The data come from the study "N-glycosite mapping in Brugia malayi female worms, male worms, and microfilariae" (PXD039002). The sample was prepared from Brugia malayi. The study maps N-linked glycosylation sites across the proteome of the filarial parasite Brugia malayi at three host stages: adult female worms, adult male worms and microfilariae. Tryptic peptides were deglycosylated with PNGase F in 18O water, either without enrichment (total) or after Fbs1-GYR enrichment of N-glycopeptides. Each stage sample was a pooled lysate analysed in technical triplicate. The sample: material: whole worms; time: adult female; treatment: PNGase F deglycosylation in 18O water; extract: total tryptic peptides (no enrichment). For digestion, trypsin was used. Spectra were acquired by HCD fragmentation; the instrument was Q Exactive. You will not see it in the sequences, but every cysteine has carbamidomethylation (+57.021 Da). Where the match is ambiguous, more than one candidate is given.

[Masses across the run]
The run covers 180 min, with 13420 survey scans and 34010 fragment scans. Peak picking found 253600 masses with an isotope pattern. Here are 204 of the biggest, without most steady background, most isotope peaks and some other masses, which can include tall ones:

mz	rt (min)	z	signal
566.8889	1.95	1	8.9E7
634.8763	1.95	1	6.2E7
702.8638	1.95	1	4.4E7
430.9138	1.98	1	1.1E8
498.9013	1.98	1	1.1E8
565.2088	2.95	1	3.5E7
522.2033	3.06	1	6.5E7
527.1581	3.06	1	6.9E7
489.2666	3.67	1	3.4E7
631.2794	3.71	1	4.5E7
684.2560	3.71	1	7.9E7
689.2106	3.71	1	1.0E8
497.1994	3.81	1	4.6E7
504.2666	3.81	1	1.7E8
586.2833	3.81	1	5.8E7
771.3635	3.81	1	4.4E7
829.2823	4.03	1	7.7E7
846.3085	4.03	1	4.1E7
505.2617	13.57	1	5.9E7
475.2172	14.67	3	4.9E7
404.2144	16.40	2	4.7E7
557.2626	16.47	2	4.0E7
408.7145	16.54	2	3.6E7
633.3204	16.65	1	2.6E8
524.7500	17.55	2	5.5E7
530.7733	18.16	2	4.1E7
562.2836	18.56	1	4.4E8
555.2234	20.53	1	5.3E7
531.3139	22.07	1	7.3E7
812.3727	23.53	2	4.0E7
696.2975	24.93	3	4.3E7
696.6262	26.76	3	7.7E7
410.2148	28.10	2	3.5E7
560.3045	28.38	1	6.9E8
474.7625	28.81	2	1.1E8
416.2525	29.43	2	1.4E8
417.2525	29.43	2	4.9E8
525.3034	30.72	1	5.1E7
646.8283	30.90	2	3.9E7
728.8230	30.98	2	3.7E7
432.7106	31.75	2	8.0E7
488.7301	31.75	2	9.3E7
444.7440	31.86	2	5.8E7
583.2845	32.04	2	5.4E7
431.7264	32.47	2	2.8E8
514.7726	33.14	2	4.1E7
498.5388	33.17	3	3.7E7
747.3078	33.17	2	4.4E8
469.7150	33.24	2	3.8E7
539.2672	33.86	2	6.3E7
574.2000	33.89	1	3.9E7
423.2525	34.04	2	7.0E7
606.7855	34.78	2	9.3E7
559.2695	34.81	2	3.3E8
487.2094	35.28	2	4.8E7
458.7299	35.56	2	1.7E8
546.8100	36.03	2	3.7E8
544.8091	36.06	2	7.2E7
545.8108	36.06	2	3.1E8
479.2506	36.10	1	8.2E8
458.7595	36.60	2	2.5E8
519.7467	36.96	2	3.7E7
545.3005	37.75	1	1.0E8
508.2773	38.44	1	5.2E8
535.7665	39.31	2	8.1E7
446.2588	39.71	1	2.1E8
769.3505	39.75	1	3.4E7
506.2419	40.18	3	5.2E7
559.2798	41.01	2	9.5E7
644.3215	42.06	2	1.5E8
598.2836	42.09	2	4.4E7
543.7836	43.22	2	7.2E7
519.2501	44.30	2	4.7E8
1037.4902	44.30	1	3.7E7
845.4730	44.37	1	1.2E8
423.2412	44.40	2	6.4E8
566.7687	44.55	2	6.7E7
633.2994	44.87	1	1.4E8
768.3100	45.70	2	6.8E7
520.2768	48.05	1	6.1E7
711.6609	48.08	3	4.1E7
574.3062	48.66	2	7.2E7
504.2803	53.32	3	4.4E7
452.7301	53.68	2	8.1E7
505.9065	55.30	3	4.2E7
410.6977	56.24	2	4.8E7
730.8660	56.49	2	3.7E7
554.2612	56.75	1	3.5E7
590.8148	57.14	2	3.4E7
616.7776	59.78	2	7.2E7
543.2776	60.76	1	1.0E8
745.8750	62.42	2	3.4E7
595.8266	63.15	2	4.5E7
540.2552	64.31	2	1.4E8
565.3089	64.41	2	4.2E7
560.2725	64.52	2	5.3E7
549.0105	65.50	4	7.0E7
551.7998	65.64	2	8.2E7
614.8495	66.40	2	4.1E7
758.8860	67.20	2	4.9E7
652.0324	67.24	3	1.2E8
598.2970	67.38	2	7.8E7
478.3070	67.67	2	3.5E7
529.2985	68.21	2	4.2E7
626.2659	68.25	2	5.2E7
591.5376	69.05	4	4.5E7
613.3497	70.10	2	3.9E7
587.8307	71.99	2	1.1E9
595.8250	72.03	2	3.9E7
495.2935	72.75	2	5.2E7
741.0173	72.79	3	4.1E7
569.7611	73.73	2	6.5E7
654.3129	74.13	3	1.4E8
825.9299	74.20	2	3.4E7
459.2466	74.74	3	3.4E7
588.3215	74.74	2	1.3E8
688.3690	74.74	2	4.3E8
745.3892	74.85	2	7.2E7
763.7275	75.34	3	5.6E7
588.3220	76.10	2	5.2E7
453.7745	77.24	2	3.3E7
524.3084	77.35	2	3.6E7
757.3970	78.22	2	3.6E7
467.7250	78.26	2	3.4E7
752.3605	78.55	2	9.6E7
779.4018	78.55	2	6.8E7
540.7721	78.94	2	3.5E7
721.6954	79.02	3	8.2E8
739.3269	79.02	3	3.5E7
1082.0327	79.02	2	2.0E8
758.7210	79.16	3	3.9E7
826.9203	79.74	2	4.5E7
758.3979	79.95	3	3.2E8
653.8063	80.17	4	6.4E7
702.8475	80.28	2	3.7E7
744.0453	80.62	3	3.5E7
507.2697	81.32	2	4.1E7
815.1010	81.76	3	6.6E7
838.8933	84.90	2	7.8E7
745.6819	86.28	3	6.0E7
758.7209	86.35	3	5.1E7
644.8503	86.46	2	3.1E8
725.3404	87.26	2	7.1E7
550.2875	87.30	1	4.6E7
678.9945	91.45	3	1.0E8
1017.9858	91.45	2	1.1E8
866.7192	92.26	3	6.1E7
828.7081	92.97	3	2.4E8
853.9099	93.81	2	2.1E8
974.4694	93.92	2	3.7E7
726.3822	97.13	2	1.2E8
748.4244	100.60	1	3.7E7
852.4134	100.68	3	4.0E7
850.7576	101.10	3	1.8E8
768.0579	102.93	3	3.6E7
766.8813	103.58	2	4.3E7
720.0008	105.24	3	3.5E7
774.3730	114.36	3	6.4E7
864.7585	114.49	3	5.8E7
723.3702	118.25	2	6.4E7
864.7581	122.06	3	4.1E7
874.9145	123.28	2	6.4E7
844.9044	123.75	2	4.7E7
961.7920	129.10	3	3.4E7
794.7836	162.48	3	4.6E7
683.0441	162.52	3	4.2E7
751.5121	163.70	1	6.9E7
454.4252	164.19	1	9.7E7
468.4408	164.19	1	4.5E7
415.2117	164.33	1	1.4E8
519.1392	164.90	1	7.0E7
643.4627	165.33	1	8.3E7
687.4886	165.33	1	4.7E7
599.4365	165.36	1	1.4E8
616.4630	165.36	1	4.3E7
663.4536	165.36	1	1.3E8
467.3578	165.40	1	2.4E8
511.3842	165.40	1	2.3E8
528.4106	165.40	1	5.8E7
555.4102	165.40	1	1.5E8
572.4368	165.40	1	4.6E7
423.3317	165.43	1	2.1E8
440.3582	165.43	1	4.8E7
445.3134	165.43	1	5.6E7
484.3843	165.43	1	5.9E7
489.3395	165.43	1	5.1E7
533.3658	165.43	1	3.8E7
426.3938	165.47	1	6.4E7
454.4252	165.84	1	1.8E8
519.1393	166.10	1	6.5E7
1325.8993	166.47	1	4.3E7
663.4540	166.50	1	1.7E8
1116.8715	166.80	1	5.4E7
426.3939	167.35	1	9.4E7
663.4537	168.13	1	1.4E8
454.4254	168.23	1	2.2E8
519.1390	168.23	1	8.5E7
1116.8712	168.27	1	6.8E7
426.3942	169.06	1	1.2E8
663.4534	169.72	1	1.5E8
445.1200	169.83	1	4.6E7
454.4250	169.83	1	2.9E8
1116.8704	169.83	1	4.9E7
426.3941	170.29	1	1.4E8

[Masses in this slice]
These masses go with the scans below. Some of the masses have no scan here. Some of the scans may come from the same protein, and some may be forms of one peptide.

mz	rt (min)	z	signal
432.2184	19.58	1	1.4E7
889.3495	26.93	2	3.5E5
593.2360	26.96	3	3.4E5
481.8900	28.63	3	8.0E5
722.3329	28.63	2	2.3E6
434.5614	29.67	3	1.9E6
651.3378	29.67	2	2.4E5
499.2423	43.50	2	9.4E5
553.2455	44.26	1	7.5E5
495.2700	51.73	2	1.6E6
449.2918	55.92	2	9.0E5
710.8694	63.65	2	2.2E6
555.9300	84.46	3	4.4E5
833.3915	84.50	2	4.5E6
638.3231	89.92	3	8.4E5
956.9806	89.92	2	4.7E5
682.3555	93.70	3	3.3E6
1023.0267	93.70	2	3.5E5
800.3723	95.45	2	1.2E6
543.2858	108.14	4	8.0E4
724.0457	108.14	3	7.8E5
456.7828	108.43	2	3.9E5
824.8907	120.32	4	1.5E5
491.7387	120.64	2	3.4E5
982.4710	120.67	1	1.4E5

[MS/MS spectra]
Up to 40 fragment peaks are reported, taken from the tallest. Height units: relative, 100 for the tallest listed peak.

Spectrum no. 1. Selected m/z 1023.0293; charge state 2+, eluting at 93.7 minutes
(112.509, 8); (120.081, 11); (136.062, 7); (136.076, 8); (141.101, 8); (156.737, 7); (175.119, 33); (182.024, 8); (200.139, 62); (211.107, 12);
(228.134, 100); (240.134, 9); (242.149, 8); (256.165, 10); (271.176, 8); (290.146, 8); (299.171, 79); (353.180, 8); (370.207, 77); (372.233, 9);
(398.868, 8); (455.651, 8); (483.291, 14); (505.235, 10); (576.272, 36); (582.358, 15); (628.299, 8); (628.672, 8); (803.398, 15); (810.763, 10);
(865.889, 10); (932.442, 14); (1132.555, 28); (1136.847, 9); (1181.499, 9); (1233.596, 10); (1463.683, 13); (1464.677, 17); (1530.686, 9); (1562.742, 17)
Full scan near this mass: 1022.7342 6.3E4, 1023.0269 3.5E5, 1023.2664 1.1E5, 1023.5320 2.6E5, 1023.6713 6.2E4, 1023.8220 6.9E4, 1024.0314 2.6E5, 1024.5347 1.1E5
Interpreted peaks: 175.12 is y1; 200.14 is a2; 211.11 is b2-NH3; 228.13 is b2; 256.17 is int LAA; 271.18 is a3; 290.15 is y2; 299.17 is b3; 353.18 is b4-NH3; 370.21 is b4; 483.29 is b5; 505.24 is y4; 576.27 is y5; 582.36 is b6; 803.40 is y7; 932.44 is y8; 1132.56 is y10; 1233.60 is y11; 1463.68 is y13; 1464.68 is y13 isotope
What it could be:
1. NLAAIVETTTVENIATNDR (prob. 99%)
Source protein: Bm4962 (Bm4962, A0A0K0JGX1)

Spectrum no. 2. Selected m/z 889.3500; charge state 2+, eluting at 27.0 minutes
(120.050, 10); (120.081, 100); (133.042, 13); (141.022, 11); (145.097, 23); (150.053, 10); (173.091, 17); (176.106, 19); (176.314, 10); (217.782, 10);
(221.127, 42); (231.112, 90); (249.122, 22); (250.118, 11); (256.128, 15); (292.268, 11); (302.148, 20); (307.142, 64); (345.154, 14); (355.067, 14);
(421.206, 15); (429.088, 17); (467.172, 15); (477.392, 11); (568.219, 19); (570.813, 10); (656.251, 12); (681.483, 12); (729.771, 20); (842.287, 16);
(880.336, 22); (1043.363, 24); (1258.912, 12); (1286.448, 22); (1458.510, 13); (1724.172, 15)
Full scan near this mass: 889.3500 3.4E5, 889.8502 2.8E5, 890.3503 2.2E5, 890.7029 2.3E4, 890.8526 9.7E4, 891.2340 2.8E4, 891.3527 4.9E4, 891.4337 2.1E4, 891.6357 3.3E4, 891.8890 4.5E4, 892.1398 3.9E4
Interpreted peaks: 120.08 is imm. F; 133.04 is imm. C(cam); 145.10 is int TA-CO; 173.09 is int TA; 221.13 is a2; 231.11 is b2-H2O; 249.12 is b2; 302.15 is b3-H2O; 307.14 is y2; 421.21 is b4; 467.17 is y3; 568.22 is y4; 729.77 is y12++; 842.29 is y6; 880.34 is prec-H2O++; 1043.36 is y8; 1286.45 is y10
What it could be:
1. FTATANENSCNTCCK (prob. 99%)
Source protein: Bm10899 (Bm10899, A0A4E9EPP3)

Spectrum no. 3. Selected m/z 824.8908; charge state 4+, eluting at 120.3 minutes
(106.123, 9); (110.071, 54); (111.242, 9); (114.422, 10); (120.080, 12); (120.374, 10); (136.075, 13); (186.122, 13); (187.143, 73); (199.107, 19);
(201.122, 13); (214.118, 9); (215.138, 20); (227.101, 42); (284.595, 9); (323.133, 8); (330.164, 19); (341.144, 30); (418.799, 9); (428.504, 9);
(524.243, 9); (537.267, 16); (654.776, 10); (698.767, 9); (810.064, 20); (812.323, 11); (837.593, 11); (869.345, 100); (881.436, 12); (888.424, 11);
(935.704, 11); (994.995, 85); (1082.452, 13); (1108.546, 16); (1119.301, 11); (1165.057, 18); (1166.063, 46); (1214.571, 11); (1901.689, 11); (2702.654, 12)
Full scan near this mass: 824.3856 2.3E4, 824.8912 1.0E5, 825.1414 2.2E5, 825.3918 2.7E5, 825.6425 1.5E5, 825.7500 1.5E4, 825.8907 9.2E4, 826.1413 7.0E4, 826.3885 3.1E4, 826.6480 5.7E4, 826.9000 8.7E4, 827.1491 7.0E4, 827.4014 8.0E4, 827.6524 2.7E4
Interpreted peaks: 110.07 is imm. H; 120.08 is imm. F; 186.12 is int NV-CO; 187.14 is a2; 199.11 is int PE-CO; 214.12 is int NV; 215.14 is b2; 227.10 is int PE; 323.13 is int PEN-H2O; 330.16 is b3; 341.14 is int PEN; 537.27 is y5; 654.78 is y12++; 810.06 is b21+++; 812.32 is y7; 869.35 is y8; 995.00 is b17++; 1082.45 is y10; 1165.06 is b20++
What it could be:
1. TLDIDPAHCIIHFLNLDPENVGCN[Deamidated]GTTMK (prob. 90%)
Source protein: BMA-MIF-2, isoform d (Bma-mif-2, A0A1U7F0U1)

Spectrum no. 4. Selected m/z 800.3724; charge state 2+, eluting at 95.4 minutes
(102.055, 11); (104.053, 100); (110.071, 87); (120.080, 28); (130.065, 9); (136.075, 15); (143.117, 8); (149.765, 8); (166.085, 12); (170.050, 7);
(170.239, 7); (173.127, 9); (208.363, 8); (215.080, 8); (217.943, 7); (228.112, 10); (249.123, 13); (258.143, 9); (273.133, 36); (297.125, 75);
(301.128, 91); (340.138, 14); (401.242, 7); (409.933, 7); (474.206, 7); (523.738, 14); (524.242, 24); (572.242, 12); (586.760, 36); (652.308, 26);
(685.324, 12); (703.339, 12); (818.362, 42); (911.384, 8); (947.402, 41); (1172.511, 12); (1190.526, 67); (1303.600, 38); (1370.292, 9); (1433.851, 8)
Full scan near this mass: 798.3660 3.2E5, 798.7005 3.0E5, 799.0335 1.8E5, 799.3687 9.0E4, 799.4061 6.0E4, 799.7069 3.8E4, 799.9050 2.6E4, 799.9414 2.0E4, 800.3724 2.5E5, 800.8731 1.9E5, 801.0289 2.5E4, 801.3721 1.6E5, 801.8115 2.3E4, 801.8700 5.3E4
Interpreted peaks: 102.06 is imm. E; 104.05 is imm. M; 110.07 is imm. H; 120.08 is imm. F; 136.08 is imm. Y; 166.09 is y1; 258.14 is int SGI; 273.13 is a2; 297.13 is y2; 301.13 is b2; 474.21 is b8++; 523.74 is b9++; 572.24 is b5-H2O; 586.76 is b11-H2O++; 652.31 is b12++; 685.32 is b6-H2O; 703.34 is b6; 818.36 is b7; 947.40 is b8; 1172.51 is b11-H2O; 1190.53 is b11; 1303.60 is b12
What it could be:
1. HYTTSIDEVSGIMF (prob. 99%)
Source protein: Bm10899 (Bm10899, A0A4E9EPP3)

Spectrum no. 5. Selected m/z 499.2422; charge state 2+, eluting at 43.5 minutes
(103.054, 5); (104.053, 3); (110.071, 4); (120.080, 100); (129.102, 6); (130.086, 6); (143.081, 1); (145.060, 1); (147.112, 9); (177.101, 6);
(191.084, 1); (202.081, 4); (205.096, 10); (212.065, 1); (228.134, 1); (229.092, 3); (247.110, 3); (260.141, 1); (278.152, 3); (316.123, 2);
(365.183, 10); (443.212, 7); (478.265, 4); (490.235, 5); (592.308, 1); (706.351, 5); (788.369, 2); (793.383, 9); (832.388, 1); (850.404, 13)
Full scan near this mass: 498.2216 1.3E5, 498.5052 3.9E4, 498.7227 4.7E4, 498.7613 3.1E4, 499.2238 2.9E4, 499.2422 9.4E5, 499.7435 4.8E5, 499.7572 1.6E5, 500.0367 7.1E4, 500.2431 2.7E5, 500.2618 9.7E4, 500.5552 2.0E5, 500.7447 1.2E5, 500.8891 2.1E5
Interpreted peaks: 104.05 is imm. M; 120.08 is imm. F; 129.10 is y1-H2O; 130.09 is y1-NH3; 145.06 is int GS; 147.11 is y1; 177.10 is a2; 202.08 is int SN; 205.10 is b2; 228.13 is int NL; 229.09 is int NN; 260.14 is y2-H2O; 278.15 is y2; 316.12 is int SNN; 365.18 is y3; 478.27 is y4; 490.24 is prec-H2O++; 592.31 is y5; 706.35 is y6; 793.38 is y7; 832.39 is y8-H2O; 850.40 is y8
What it could be:
1. FGSNNLSMK (prob. 99%)
Source protein: Bm10327 (Bm10327, A0A0K0IMV8)

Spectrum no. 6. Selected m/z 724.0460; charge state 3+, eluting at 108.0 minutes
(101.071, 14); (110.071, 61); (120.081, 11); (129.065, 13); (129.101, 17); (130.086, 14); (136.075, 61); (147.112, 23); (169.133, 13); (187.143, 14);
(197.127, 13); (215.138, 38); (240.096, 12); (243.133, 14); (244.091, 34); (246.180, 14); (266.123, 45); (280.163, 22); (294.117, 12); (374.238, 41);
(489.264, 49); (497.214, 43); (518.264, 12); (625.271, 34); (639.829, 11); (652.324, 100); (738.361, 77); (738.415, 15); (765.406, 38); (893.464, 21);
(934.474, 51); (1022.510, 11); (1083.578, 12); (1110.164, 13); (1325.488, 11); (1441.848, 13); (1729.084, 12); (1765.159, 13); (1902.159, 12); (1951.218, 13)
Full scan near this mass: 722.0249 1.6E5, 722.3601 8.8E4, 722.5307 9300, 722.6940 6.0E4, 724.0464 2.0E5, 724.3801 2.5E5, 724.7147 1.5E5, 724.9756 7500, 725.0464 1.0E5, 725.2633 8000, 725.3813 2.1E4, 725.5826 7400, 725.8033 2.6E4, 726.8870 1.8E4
Interpreted peaks: 101.07 is imm. Q; 110.07 is imm. H; 129.07 is int GA; 129.10 is y1-H2O; 130.09 is y1-NH3; 136.08 is imm. Y; 147.11 is y1; 169.13 is int PV-CO; 187.14 is int TL-CO; 197.13 is int PV; 215.14 is int TL; 243.13 is int LE; 244.09 is int N[Deamidated]GA; 246.18 is y2; 266.12 is int HQ; 374.24 is y4; 489.26 is y5; 497.21 is b4; 518.26 is b9++; 625.27 is b5; 652.32 is y6; 738.36 is b6; 765.41 is y7; 893.46 is y8; 934.47 is b8; 1022.51 is y9
What it could be:
1. DMIHQLPVTLEQLYN[Deamidated]GAVK (prob. 99%)
Source protein: BMA-DNJ-12 (bma-dnj-12, A0A0K0JCH0)

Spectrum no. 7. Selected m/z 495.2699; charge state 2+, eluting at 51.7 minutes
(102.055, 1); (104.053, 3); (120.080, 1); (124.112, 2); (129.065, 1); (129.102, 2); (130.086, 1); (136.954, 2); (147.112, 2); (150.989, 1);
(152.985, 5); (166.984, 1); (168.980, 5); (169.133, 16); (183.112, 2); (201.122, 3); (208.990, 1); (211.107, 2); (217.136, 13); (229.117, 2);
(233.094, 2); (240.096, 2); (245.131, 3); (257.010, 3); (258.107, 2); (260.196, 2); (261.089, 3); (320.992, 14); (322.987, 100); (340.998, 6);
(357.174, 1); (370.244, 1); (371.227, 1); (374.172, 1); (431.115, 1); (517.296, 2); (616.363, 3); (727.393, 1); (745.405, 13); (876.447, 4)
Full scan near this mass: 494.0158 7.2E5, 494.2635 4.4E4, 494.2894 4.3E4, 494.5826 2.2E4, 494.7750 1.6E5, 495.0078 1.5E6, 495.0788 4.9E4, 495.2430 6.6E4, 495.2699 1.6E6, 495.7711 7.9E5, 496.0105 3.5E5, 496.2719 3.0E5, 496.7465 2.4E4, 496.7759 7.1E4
Interpreted peaks: 102.06 is imm. E; 104.05 is imm. M; 129.10 is y1-H2O; 130.09 is y1-NH3; 147.11 is y1; 217.14 is a2; 245.13 is b2; 260.20 is y2; 357.17 is int VEQ; 370.24 is y3-H2O; 371.23 is y3-NH3; 374.17 is b3; 517.30 is y4; 616.36 is y5; 727.39 is y6-H2O; 745.41 is y6; 876.45 is y7
What it could be:
1. IMEVEQLK (prob. 99%)
Source protein: BMA-DNJ-12 (bma-dnj-12, A0A0K0JCH0)

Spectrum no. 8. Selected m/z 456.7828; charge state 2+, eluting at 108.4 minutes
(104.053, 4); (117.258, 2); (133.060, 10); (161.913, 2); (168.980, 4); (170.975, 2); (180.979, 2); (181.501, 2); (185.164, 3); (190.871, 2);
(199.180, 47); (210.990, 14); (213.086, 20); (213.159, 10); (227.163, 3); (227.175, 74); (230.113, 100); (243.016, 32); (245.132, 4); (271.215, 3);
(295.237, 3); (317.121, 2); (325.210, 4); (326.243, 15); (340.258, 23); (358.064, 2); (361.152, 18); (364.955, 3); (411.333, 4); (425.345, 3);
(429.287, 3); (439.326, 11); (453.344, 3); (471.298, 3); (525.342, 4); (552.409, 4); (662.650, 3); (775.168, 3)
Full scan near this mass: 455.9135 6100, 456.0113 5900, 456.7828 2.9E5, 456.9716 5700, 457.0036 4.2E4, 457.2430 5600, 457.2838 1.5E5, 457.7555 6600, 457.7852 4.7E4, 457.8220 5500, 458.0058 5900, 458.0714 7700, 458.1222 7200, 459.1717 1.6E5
Interpreted peaks: 104.05 is imm. M; 133.06 is y1; 185.16 is int LV-CO; 199.18 is a2; 213.09 is y2-NH3; 213.16 is int LV; 227.18 is b2; 230.11 is y2; 326.24 is int LLV; 340.26 is b3; 361.15 is y3; 425.35 is a4; 439.33 is int LLLV; 453.34 is b4; 552.41 is b5
What it could be:
1. ILLLVMPN (prob. 99%)
Source protein: BMA-MIF-2, isoform d (Bma-mif-2, A0A1U7F0U1)

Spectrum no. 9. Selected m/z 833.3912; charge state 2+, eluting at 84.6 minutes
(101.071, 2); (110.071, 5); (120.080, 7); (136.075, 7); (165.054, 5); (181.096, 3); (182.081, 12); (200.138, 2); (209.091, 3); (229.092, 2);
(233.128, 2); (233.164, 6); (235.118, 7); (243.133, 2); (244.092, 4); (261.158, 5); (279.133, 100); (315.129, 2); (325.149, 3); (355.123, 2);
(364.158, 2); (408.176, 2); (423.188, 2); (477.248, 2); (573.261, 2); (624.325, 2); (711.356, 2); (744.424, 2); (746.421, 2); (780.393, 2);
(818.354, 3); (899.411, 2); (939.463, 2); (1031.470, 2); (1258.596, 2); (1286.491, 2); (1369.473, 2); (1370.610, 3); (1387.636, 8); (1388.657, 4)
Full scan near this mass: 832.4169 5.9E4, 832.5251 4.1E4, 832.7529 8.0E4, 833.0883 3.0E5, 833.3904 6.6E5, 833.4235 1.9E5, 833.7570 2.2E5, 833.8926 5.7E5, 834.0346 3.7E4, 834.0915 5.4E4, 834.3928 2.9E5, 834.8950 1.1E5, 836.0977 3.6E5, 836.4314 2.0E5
Interpreted peaks: 101.07 is imm. Q; 120.08 is imm. F; 136.08 is imm. Y; 182.08 is y1; 229.09 is int NN; 233.16 is a2; 243.13 is int IE; 244.09 is int EN; 261.16 is b2; 279.13 is y2; 315.13 is int GQE; 408.18 is y3; 818.35 is b7; 899.41 is b8-H2O; 1031.47 is b9; 1258.60 is b11; 1370.61 is b12-NH3; 1387.64 is b12
What it could be:
1. IFGQENEVNNIEPY (prob. 90%)
Source protein: Bm6282 (Bm6282, A0A7I4KKW7)

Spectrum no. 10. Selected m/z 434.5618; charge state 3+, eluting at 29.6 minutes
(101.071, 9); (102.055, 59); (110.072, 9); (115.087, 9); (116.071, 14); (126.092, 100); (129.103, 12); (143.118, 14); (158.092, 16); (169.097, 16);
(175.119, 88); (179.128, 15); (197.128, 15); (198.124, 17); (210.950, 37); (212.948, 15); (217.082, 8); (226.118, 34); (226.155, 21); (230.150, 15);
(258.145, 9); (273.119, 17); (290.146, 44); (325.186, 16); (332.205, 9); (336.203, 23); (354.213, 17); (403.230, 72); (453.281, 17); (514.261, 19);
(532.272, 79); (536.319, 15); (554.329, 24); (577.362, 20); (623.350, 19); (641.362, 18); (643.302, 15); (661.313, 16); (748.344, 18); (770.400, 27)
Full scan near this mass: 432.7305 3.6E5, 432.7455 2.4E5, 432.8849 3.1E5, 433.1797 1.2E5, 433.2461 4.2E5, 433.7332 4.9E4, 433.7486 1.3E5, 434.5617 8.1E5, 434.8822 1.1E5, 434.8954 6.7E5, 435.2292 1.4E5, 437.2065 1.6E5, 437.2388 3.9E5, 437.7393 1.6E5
Interpreted peaks: 101.07 is imm. Q; 102.06 is imm. E; 158.09 is y1-NH3; 169.10 is b3-NH3++; 175.12 is y1; 198.12 is int PQ-CO; 217.08 is int SE; 226.12 is int PQ; 226.16 is b2; 273.12 is y2-NH3; 290.15 is y2; 325.19 is int PQV; 336.20 is b3-H2O; 354.21 is b3; 403.23 is y3; 453.28 is b4; 514.26 is y4-H2O; 532.27 is y4; 536.32 is b5-H2O; 554.33 is b5; 623.35 is b6-H2O; 641.36 is b6; 643.30 is y5-H2O; 661.31 is y5; 748.34 is y6; 770.40 is b7
What it could be:
1. KPQVTSEELDR (prob. 99%)
Source protein: Bm10327 (Bm10327, A0A0K0IMV8)

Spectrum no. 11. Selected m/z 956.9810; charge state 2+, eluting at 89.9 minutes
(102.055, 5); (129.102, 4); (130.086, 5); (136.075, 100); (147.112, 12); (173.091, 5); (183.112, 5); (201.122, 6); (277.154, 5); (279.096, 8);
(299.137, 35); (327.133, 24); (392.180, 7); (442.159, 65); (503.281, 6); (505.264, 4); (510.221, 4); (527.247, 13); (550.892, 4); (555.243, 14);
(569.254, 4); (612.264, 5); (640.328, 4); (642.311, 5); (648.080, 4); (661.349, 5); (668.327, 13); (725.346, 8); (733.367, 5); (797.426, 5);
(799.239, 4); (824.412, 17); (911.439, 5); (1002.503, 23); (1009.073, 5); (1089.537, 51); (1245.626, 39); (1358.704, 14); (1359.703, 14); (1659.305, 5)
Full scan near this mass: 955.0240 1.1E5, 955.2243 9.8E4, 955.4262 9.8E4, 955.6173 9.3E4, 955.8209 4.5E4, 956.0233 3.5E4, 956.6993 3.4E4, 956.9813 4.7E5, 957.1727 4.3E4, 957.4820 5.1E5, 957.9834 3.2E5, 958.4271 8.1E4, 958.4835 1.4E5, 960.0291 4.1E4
Interpreted peaks: 102.06 is imm. E; 129.10 is y1-H2O; 130.09 is y1-NH3; 136.08 is imm. Y; 147.11 is y1; 173.09 is int TA; 279.10 is int YD; 299.14 is a2; 327.13 is b2; 392.18 is int YDI; 442.16 is b3; 503.28 is y4; 505.26 is int YDIL; 527.25 is a4; 555.24 is b4; 640.33 is a5; 668.33 is b5; 725.35 is b6; 733.37 is y6; 824.41 is b7; 911.44 is b8; 1002.50 is y9; 1089.54 is y10; 1245.63 is y12; 1358.70 is y13; 1359.70 is y13 isotope
What it could be:
1. YYDILGVSPTATENELK (prob. 99%)
Source protein: BMA-DNJ-12 (bma-dnj-12, A0A0K0JCH0)

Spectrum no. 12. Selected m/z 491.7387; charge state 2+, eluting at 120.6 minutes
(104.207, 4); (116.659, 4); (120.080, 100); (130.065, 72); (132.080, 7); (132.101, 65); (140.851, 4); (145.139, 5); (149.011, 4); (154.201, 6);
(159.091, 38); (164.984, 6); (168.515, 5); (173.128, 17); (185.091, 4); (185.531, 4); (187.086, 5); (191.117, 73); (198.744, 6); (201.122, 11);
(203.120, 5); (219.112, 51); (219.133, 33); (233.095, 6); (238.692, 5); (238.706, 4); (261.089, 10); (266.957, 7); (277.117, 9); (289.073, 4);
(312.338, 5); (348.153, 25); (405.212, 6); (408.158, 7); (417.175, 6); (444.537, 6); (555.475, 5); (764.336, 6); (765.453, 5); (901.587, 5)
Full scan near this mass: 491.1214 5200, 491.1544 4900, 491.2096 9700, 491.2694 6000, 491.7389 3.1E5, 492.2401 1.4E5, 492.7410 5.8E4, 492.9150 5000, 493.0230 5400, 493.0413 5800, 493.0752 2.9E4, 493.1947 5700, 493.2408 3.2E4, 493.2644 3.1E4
Interpreted peaks: 120.08 is imm. F; 132.10 is y1; 159.09 is imm. W; 191.12 is a2; 201.12 is y2-H2O; 219.11 is b2; 219.13 is y2; 233.10 is int EM-CO; 261.09 is int EM; 277.12 is int FE; 348.15 is b3; 405.21 is y3; 408.16 is int FEM; 764.34 is b6
What it could be:
1. AFEMVWSL (prob. 98%)
Source protein: Succinate dehydrogenase [ubiquinone] cytochrome b small subunit (bma-sdhd-1, A0A0I9N5R9)

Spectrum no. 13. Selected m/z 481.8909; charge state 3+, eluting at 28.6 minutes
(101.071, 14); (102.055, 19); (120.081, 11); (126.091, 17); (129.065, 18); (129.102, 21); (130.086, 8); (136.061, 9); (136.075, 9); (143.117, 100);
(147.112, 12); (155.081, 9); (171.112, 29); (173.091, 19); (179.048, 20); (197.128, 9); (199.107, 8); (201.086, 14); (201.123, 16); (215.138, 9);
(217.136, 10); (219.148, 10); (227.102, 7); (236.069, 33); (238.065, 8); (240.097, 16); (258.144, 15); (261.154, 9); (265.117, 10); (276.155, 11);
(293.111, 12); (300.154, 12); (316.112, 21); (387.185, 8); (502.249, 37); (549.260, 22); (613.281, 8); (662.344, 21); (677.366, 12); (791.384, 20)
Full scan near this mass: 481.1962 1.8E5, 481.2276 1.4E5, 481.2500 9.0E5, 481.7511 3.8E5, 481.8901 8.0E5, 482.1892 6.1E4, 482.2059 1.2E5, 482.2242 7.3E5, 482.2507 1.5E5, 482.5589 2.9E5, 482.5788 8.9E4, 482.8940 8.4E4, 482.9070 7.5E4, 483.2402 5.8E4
Interpreted peaks: 101.07 is imm. Q; 102.06 is imm. E; 129.10 is y1-H2O; 130.09 is y1-NH3; 147.11 is y1; 173.09 is a2; 201.09 is b2; 258.14 is y2-H2O; 276.16 is y2; 316.11 is b3; 387.19 is y3-H2O; 502.25 is y4; 613.28 is y5-NH3
What it could be:
1. AEDLEQQQPEEK (prob. 90%)
Source protein: Bm4962 (Bm4962, A0A0K0JGX1)

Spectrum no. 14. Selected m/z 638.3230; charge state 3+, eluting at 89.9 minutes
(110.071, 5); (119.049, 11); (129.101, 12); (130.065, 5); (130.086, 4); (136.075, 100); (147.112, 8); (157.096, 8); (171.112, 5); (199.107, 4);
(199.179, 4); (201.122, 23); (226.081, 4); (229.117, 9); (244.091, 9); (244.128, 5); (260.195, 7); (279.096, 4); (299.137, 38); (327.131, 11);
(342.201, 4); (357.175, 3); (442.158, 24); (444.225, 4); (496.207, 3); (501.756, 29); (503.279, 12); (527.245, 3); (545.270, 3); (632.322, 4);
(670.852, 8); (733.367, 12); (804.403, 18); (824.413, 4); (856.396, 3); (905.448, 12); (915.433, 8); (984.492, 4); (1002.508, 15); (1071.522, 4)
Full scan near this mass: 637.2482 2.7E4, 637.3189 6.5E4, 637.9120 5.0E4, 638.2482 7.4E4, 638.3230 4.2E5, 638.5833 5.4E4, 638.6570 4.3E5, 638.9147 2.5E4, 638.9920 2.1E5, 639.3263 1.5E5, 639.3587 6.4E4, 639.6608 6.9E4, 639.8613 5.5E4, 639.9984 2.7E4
Same neutral mass as scan 11, in a different charge state and at about the same time. Shared peaks include that scan's b2, b3, b7, y1, y4, y6 and y9.
Interpreted peaks: 129.10 is y1-H2O; 130.09 is y1-NH3; 136.08 is imm. Y; 147.11 is y1; 157.10 is int GV; 171.11 is int LG; 199.11 is int PT; 201.12 is int DI-CO; 226.08 is int EN-H2O; 229.12 is int DI; 244.09 is int EN; 244.13 is int GVS; 260.20 is y2; 279.10 is int YD; 299.14 is a2; 327.13 is b2; 342.20 is int DIL; 357.18 is int NEL; 442.16 is b3; 444.23 is y8-H2O++; 501.76 is y9++; 503.28 is y4; 545.27 is y10++; 632.32 is y5; 670.85 is y13-H2O++; 733.37 is y6; 804.40 is y7; 824.41 is b7; 905.45 is y8; 984.49 is y9-H2O; 1002.51 is y9; 1071.52 is y10-H2O
What it could be:
1. YYDILGVSPTATENELK (prob. 99%)
Source protein: BMA-DNJ-12 (bma-dnj-12, A0A0K0JCH0)

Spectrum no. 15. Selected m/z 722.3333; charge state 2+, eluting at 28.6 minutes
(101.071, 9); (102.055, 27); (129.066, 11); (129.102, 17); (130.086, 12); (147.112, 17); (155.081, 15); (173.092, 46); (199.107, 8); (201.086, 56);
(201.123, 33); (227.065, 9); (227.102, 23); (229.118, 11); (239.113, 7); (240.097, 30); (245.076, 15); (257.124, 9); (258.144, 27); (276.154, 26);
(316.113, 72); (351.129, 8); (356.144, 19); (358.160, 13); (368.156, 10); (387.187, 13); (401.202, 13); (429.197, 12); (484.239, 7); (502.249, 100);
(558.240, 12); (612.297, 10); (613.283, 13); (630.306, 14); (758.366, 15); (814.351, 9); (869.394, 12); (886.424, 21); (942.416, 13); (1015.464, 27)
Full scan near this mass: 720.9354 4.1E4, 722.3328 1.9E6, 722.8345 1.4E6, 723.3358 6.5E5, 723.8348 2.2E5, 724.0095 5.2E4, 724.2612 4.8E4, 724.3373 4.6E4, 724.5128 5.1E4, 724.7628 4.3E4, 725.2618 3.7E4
The same neutral mass as scan 13, in a different charge state and at about the same time. Recurring here: that scan's b2, b3, y1, y2 and y4.
Interpreted peaks: 101.07 is imm. Q; 102.06 is imm. E; 129.10 is y1-H2O; 130.09 is y1-NH3; 147.11 is y1; 173.09 is a2; 199.11 is int PE-CO; 201.09 is b2; 201.12 is int DL-CO; 227.07 is int ED-H2O; 227.10 is int PE; 229.12 is int DL; 245.08 is int ED; 257.12 is int QQ; 258.14 is y2-H2O; 276.15 is y2; 316.11 is b3; 356.14 is int PEE; 358.16 is int EDL; 387.19 is y3-H2O; 401.20 is a4; 429.20 is b4; 484.24 is y4-H2O; 502.25 is y4; 558.24 is b5; 612.30 is y5-H2O; 613.28 is y5-NH3; 630.31 is y5; 758.37 is y6; 814.35 is b7; 869.39 is y7-NH3; 886.42 is y7; 942.42 is b8; 1015.46 is y8
What it could be:
1. AEDLEQQQPEEK (prob. 99%)
Source protein: Bm4962 (Bm4962, A0A0K0JGX1)

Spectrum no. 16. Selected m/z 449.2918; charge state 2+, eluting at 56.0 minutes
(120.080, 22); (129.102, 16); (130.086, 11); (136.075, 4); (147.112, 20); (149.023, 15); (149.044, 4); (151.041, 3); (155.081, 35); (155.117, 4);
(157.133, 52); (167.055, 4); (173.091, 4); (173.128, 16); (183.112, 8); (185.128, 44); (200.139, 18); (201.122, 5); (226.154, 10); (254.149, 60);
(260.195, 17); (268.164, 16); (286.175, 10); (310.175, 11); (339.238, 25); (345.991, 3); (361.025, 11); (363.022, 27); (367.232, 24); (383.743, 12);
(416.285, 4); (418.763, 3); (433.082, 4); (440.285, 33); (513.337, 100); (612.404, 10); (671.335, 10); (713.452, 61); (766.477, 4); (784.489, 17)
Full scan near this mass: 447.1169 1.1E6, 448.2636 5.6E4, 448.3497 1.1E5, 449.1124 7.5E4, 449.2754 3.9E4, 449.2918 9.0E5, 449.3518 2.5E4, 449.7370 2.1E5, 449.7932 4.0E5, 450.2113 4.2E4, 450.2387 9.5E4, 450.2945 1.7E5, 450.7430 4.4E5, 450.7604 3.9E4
Interpreted peaks: 129.10 is y1-H2O; 130.09 is y1-NH3; 147.11 is y1; 155.08 is int PG; 157.13 is a2; 173.09 is int AT; 173.13 is int TV-CO; 183.11 is int TV-H2O; 185.13 is b2; 201.12 is int TV; 254.15 is int VPG; 260.20 is y2; 268.16 is b3-H2O; 286.18 is b3; 367.23 is b4-H2O; 383.74 is y8-H2O++; 416.29 is y4; 440.29 is prec-H2O++; 513.34 is y5; 612.40 is y6; 713.45 is y7; 766.48 is y8-H2O; 784.49 is y8
What it could be:
1. LATVPGVLK (prob. 99%)
Source protein: Bm4962 (Bm4962, A0A0K0JGX1)

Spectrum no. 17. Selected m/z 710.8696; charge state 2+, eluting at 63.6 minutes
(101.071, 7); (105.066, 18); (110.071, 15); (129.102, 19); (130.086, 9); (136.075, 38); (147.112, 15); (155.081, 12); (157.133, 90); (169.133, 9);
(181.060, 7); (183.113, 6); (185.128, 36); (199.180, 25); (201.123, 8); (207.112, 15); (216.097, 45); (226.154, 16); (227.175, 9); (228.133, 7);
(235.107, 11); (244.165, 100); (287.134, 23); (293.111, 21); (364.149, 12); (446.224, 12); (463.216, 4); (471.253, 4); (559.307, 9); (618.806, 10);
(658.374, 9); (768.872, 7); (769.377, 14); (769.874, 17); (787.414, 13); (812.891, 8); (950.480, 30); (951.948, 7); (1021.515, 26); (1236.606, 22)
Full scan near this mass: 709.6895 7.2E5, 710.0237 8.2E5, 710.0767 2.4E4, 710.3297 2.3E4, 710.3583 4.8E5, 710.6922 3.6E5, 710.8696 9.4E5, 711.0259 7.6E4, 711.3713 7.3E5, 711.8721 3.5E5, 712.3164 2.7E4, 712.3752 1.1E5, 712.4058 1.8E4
Interpreted peaks: 101.07 is imm. Q; 129.10 is y1-H2O; 130.09 is y1-NH3; 136.08 is imm. Y; 147.11 is y1; 157.13 is a2; 183.11 is int IS-H2O; 185.13 is b2; 201.12 is int IS; 207.11 is int AY-CO; 216.10 is int SQ; 226.15 is y2-H2O; 235.11 is int AY; 244.17 is y2; 287.13 is int SQA; 293.11 is int YE; 364.15 is int AYE; 446.22 is y4; 463.22 is int AYEV; 471.25 is b5; 559.31 is y5; 618.81 is y11++; 658.37 is y6; 787.41 is y7; 950.48 is y8; 1021.52 is y9; 1236.61 is y11
What it could be:
1. AISQAYEVLSDPK (prob. 99%)
Source protein: BMA-DNJ-12 (bma-dnj-12, A0A0K0JCH0)

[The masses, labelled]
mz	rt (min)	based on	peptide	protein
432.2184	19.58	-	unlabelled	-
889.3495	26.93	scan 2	FTATANENSCNTCCK	Bm10899 (A0A4E9EPP3)
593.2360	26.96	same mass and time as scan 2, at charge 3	FTATANENSCNTCCK	Bm10899 (A0A4E9EPP3)
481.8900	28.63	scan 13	AEDLEQQQPEEK	Bm4962 (A0A0K0JGX1)
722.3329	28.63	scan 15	AEDLEQQQPEEK	Bm4962 (A0A0K0JGX1)
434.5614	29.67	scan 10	KPQVTSEELDR	Bm10327 (A0A0K0IMV8)
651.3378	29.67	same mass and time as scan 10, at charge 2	KPQVTSEELDR	Bm10327 (A0A0K0IMV8)
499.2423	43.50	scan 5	FGSNNLSMK	Bm10327 (A0A0K0IMV8)
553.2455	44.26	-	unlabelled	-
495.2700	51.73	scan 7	IMEVEQLK	bma-dnj-12
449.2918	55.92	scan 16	LATVPGVLK	Bm4962 (A0A0K0JGX1)
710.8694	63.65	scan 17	AISQAYEVLSDPK	bma-dnj-12
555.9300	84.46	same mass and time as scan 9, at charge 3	IFGQENEVNNIEPY	Bm6282 (A0A7I4KKW7)
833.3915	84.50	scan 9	IFGQENEVNNIEPY	Bm6282 (A0A7I4KKW7)
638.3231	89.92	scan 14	YYDILGVSPTATENELK	bma-dnj-12
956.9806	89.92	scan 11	YYDILGVSPTATENELK	bma-dnj-12
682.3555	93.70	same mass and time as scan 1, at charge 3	NLAAIVETTTVENIATNDR	Bm4962 (A0A0K0JGX1)
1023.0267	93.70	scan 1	NLAAIVETTTVENIATNDR	Bm4962 (A0A0K0JGX1)
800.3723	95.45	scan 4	HYTTSIDEVSGIMF	Bm10899 (A0A4E9EPP3)
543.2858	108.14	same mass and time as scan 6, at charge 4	DMIHQLPVTLEQLYN[Deamidated]GAVK	bma-dnj-12
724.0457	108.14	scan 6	DMIHQLPVTLEQLYN[Deamidated]GAVK	bma-dnj-12
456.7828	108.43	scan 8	ILLLVMPN	Bma-mif-2
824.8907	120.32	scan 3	TLDIDPAHCIIHFLNLDPENVGCN[Deamidated]GTTMK	Bma-mif-2
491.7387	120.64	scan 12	AFEMVWSL	bma-sdhd-1
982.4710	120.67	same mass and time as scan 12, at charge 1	AFEMVWSL	bma-sdhd-1

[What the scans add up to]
- Scans 1, 13, 15 and 16: 3 peptides of Bm4962 (Bm4962, A0A0K0JGX1). These scans cover residues 4-34 and 84-92 of its 255 residues.
- Scans 2 and 4: 2 peptides of Bm10899 (Bm10899, A0A4E9EPP3). These scans cover residues 124-138 and 143-156 of its 240 residues.
- Scans 3 and 8: 2 peptides of BMA-MIF-2, isoform d (Bma-mif-2, A0A1U7F0U1). These scans cover residues 65-72 and 114-142 of its 147 residues.
- Scans 5 and 10: 2 peptides of Bm10327 (Bm10327, A0A0K0IMV8). These scans cover residues 169-177 and 192-202 of its 219 residues.
- Scans 6, 7, 11, 14 and 17: 4 peptides of BMA-DNJ-12 (bma-dnj-12, A0A0K0JCH0). These scans cover residues 7-23, 47-59, 108-126 and 334-341 of its 390 residues.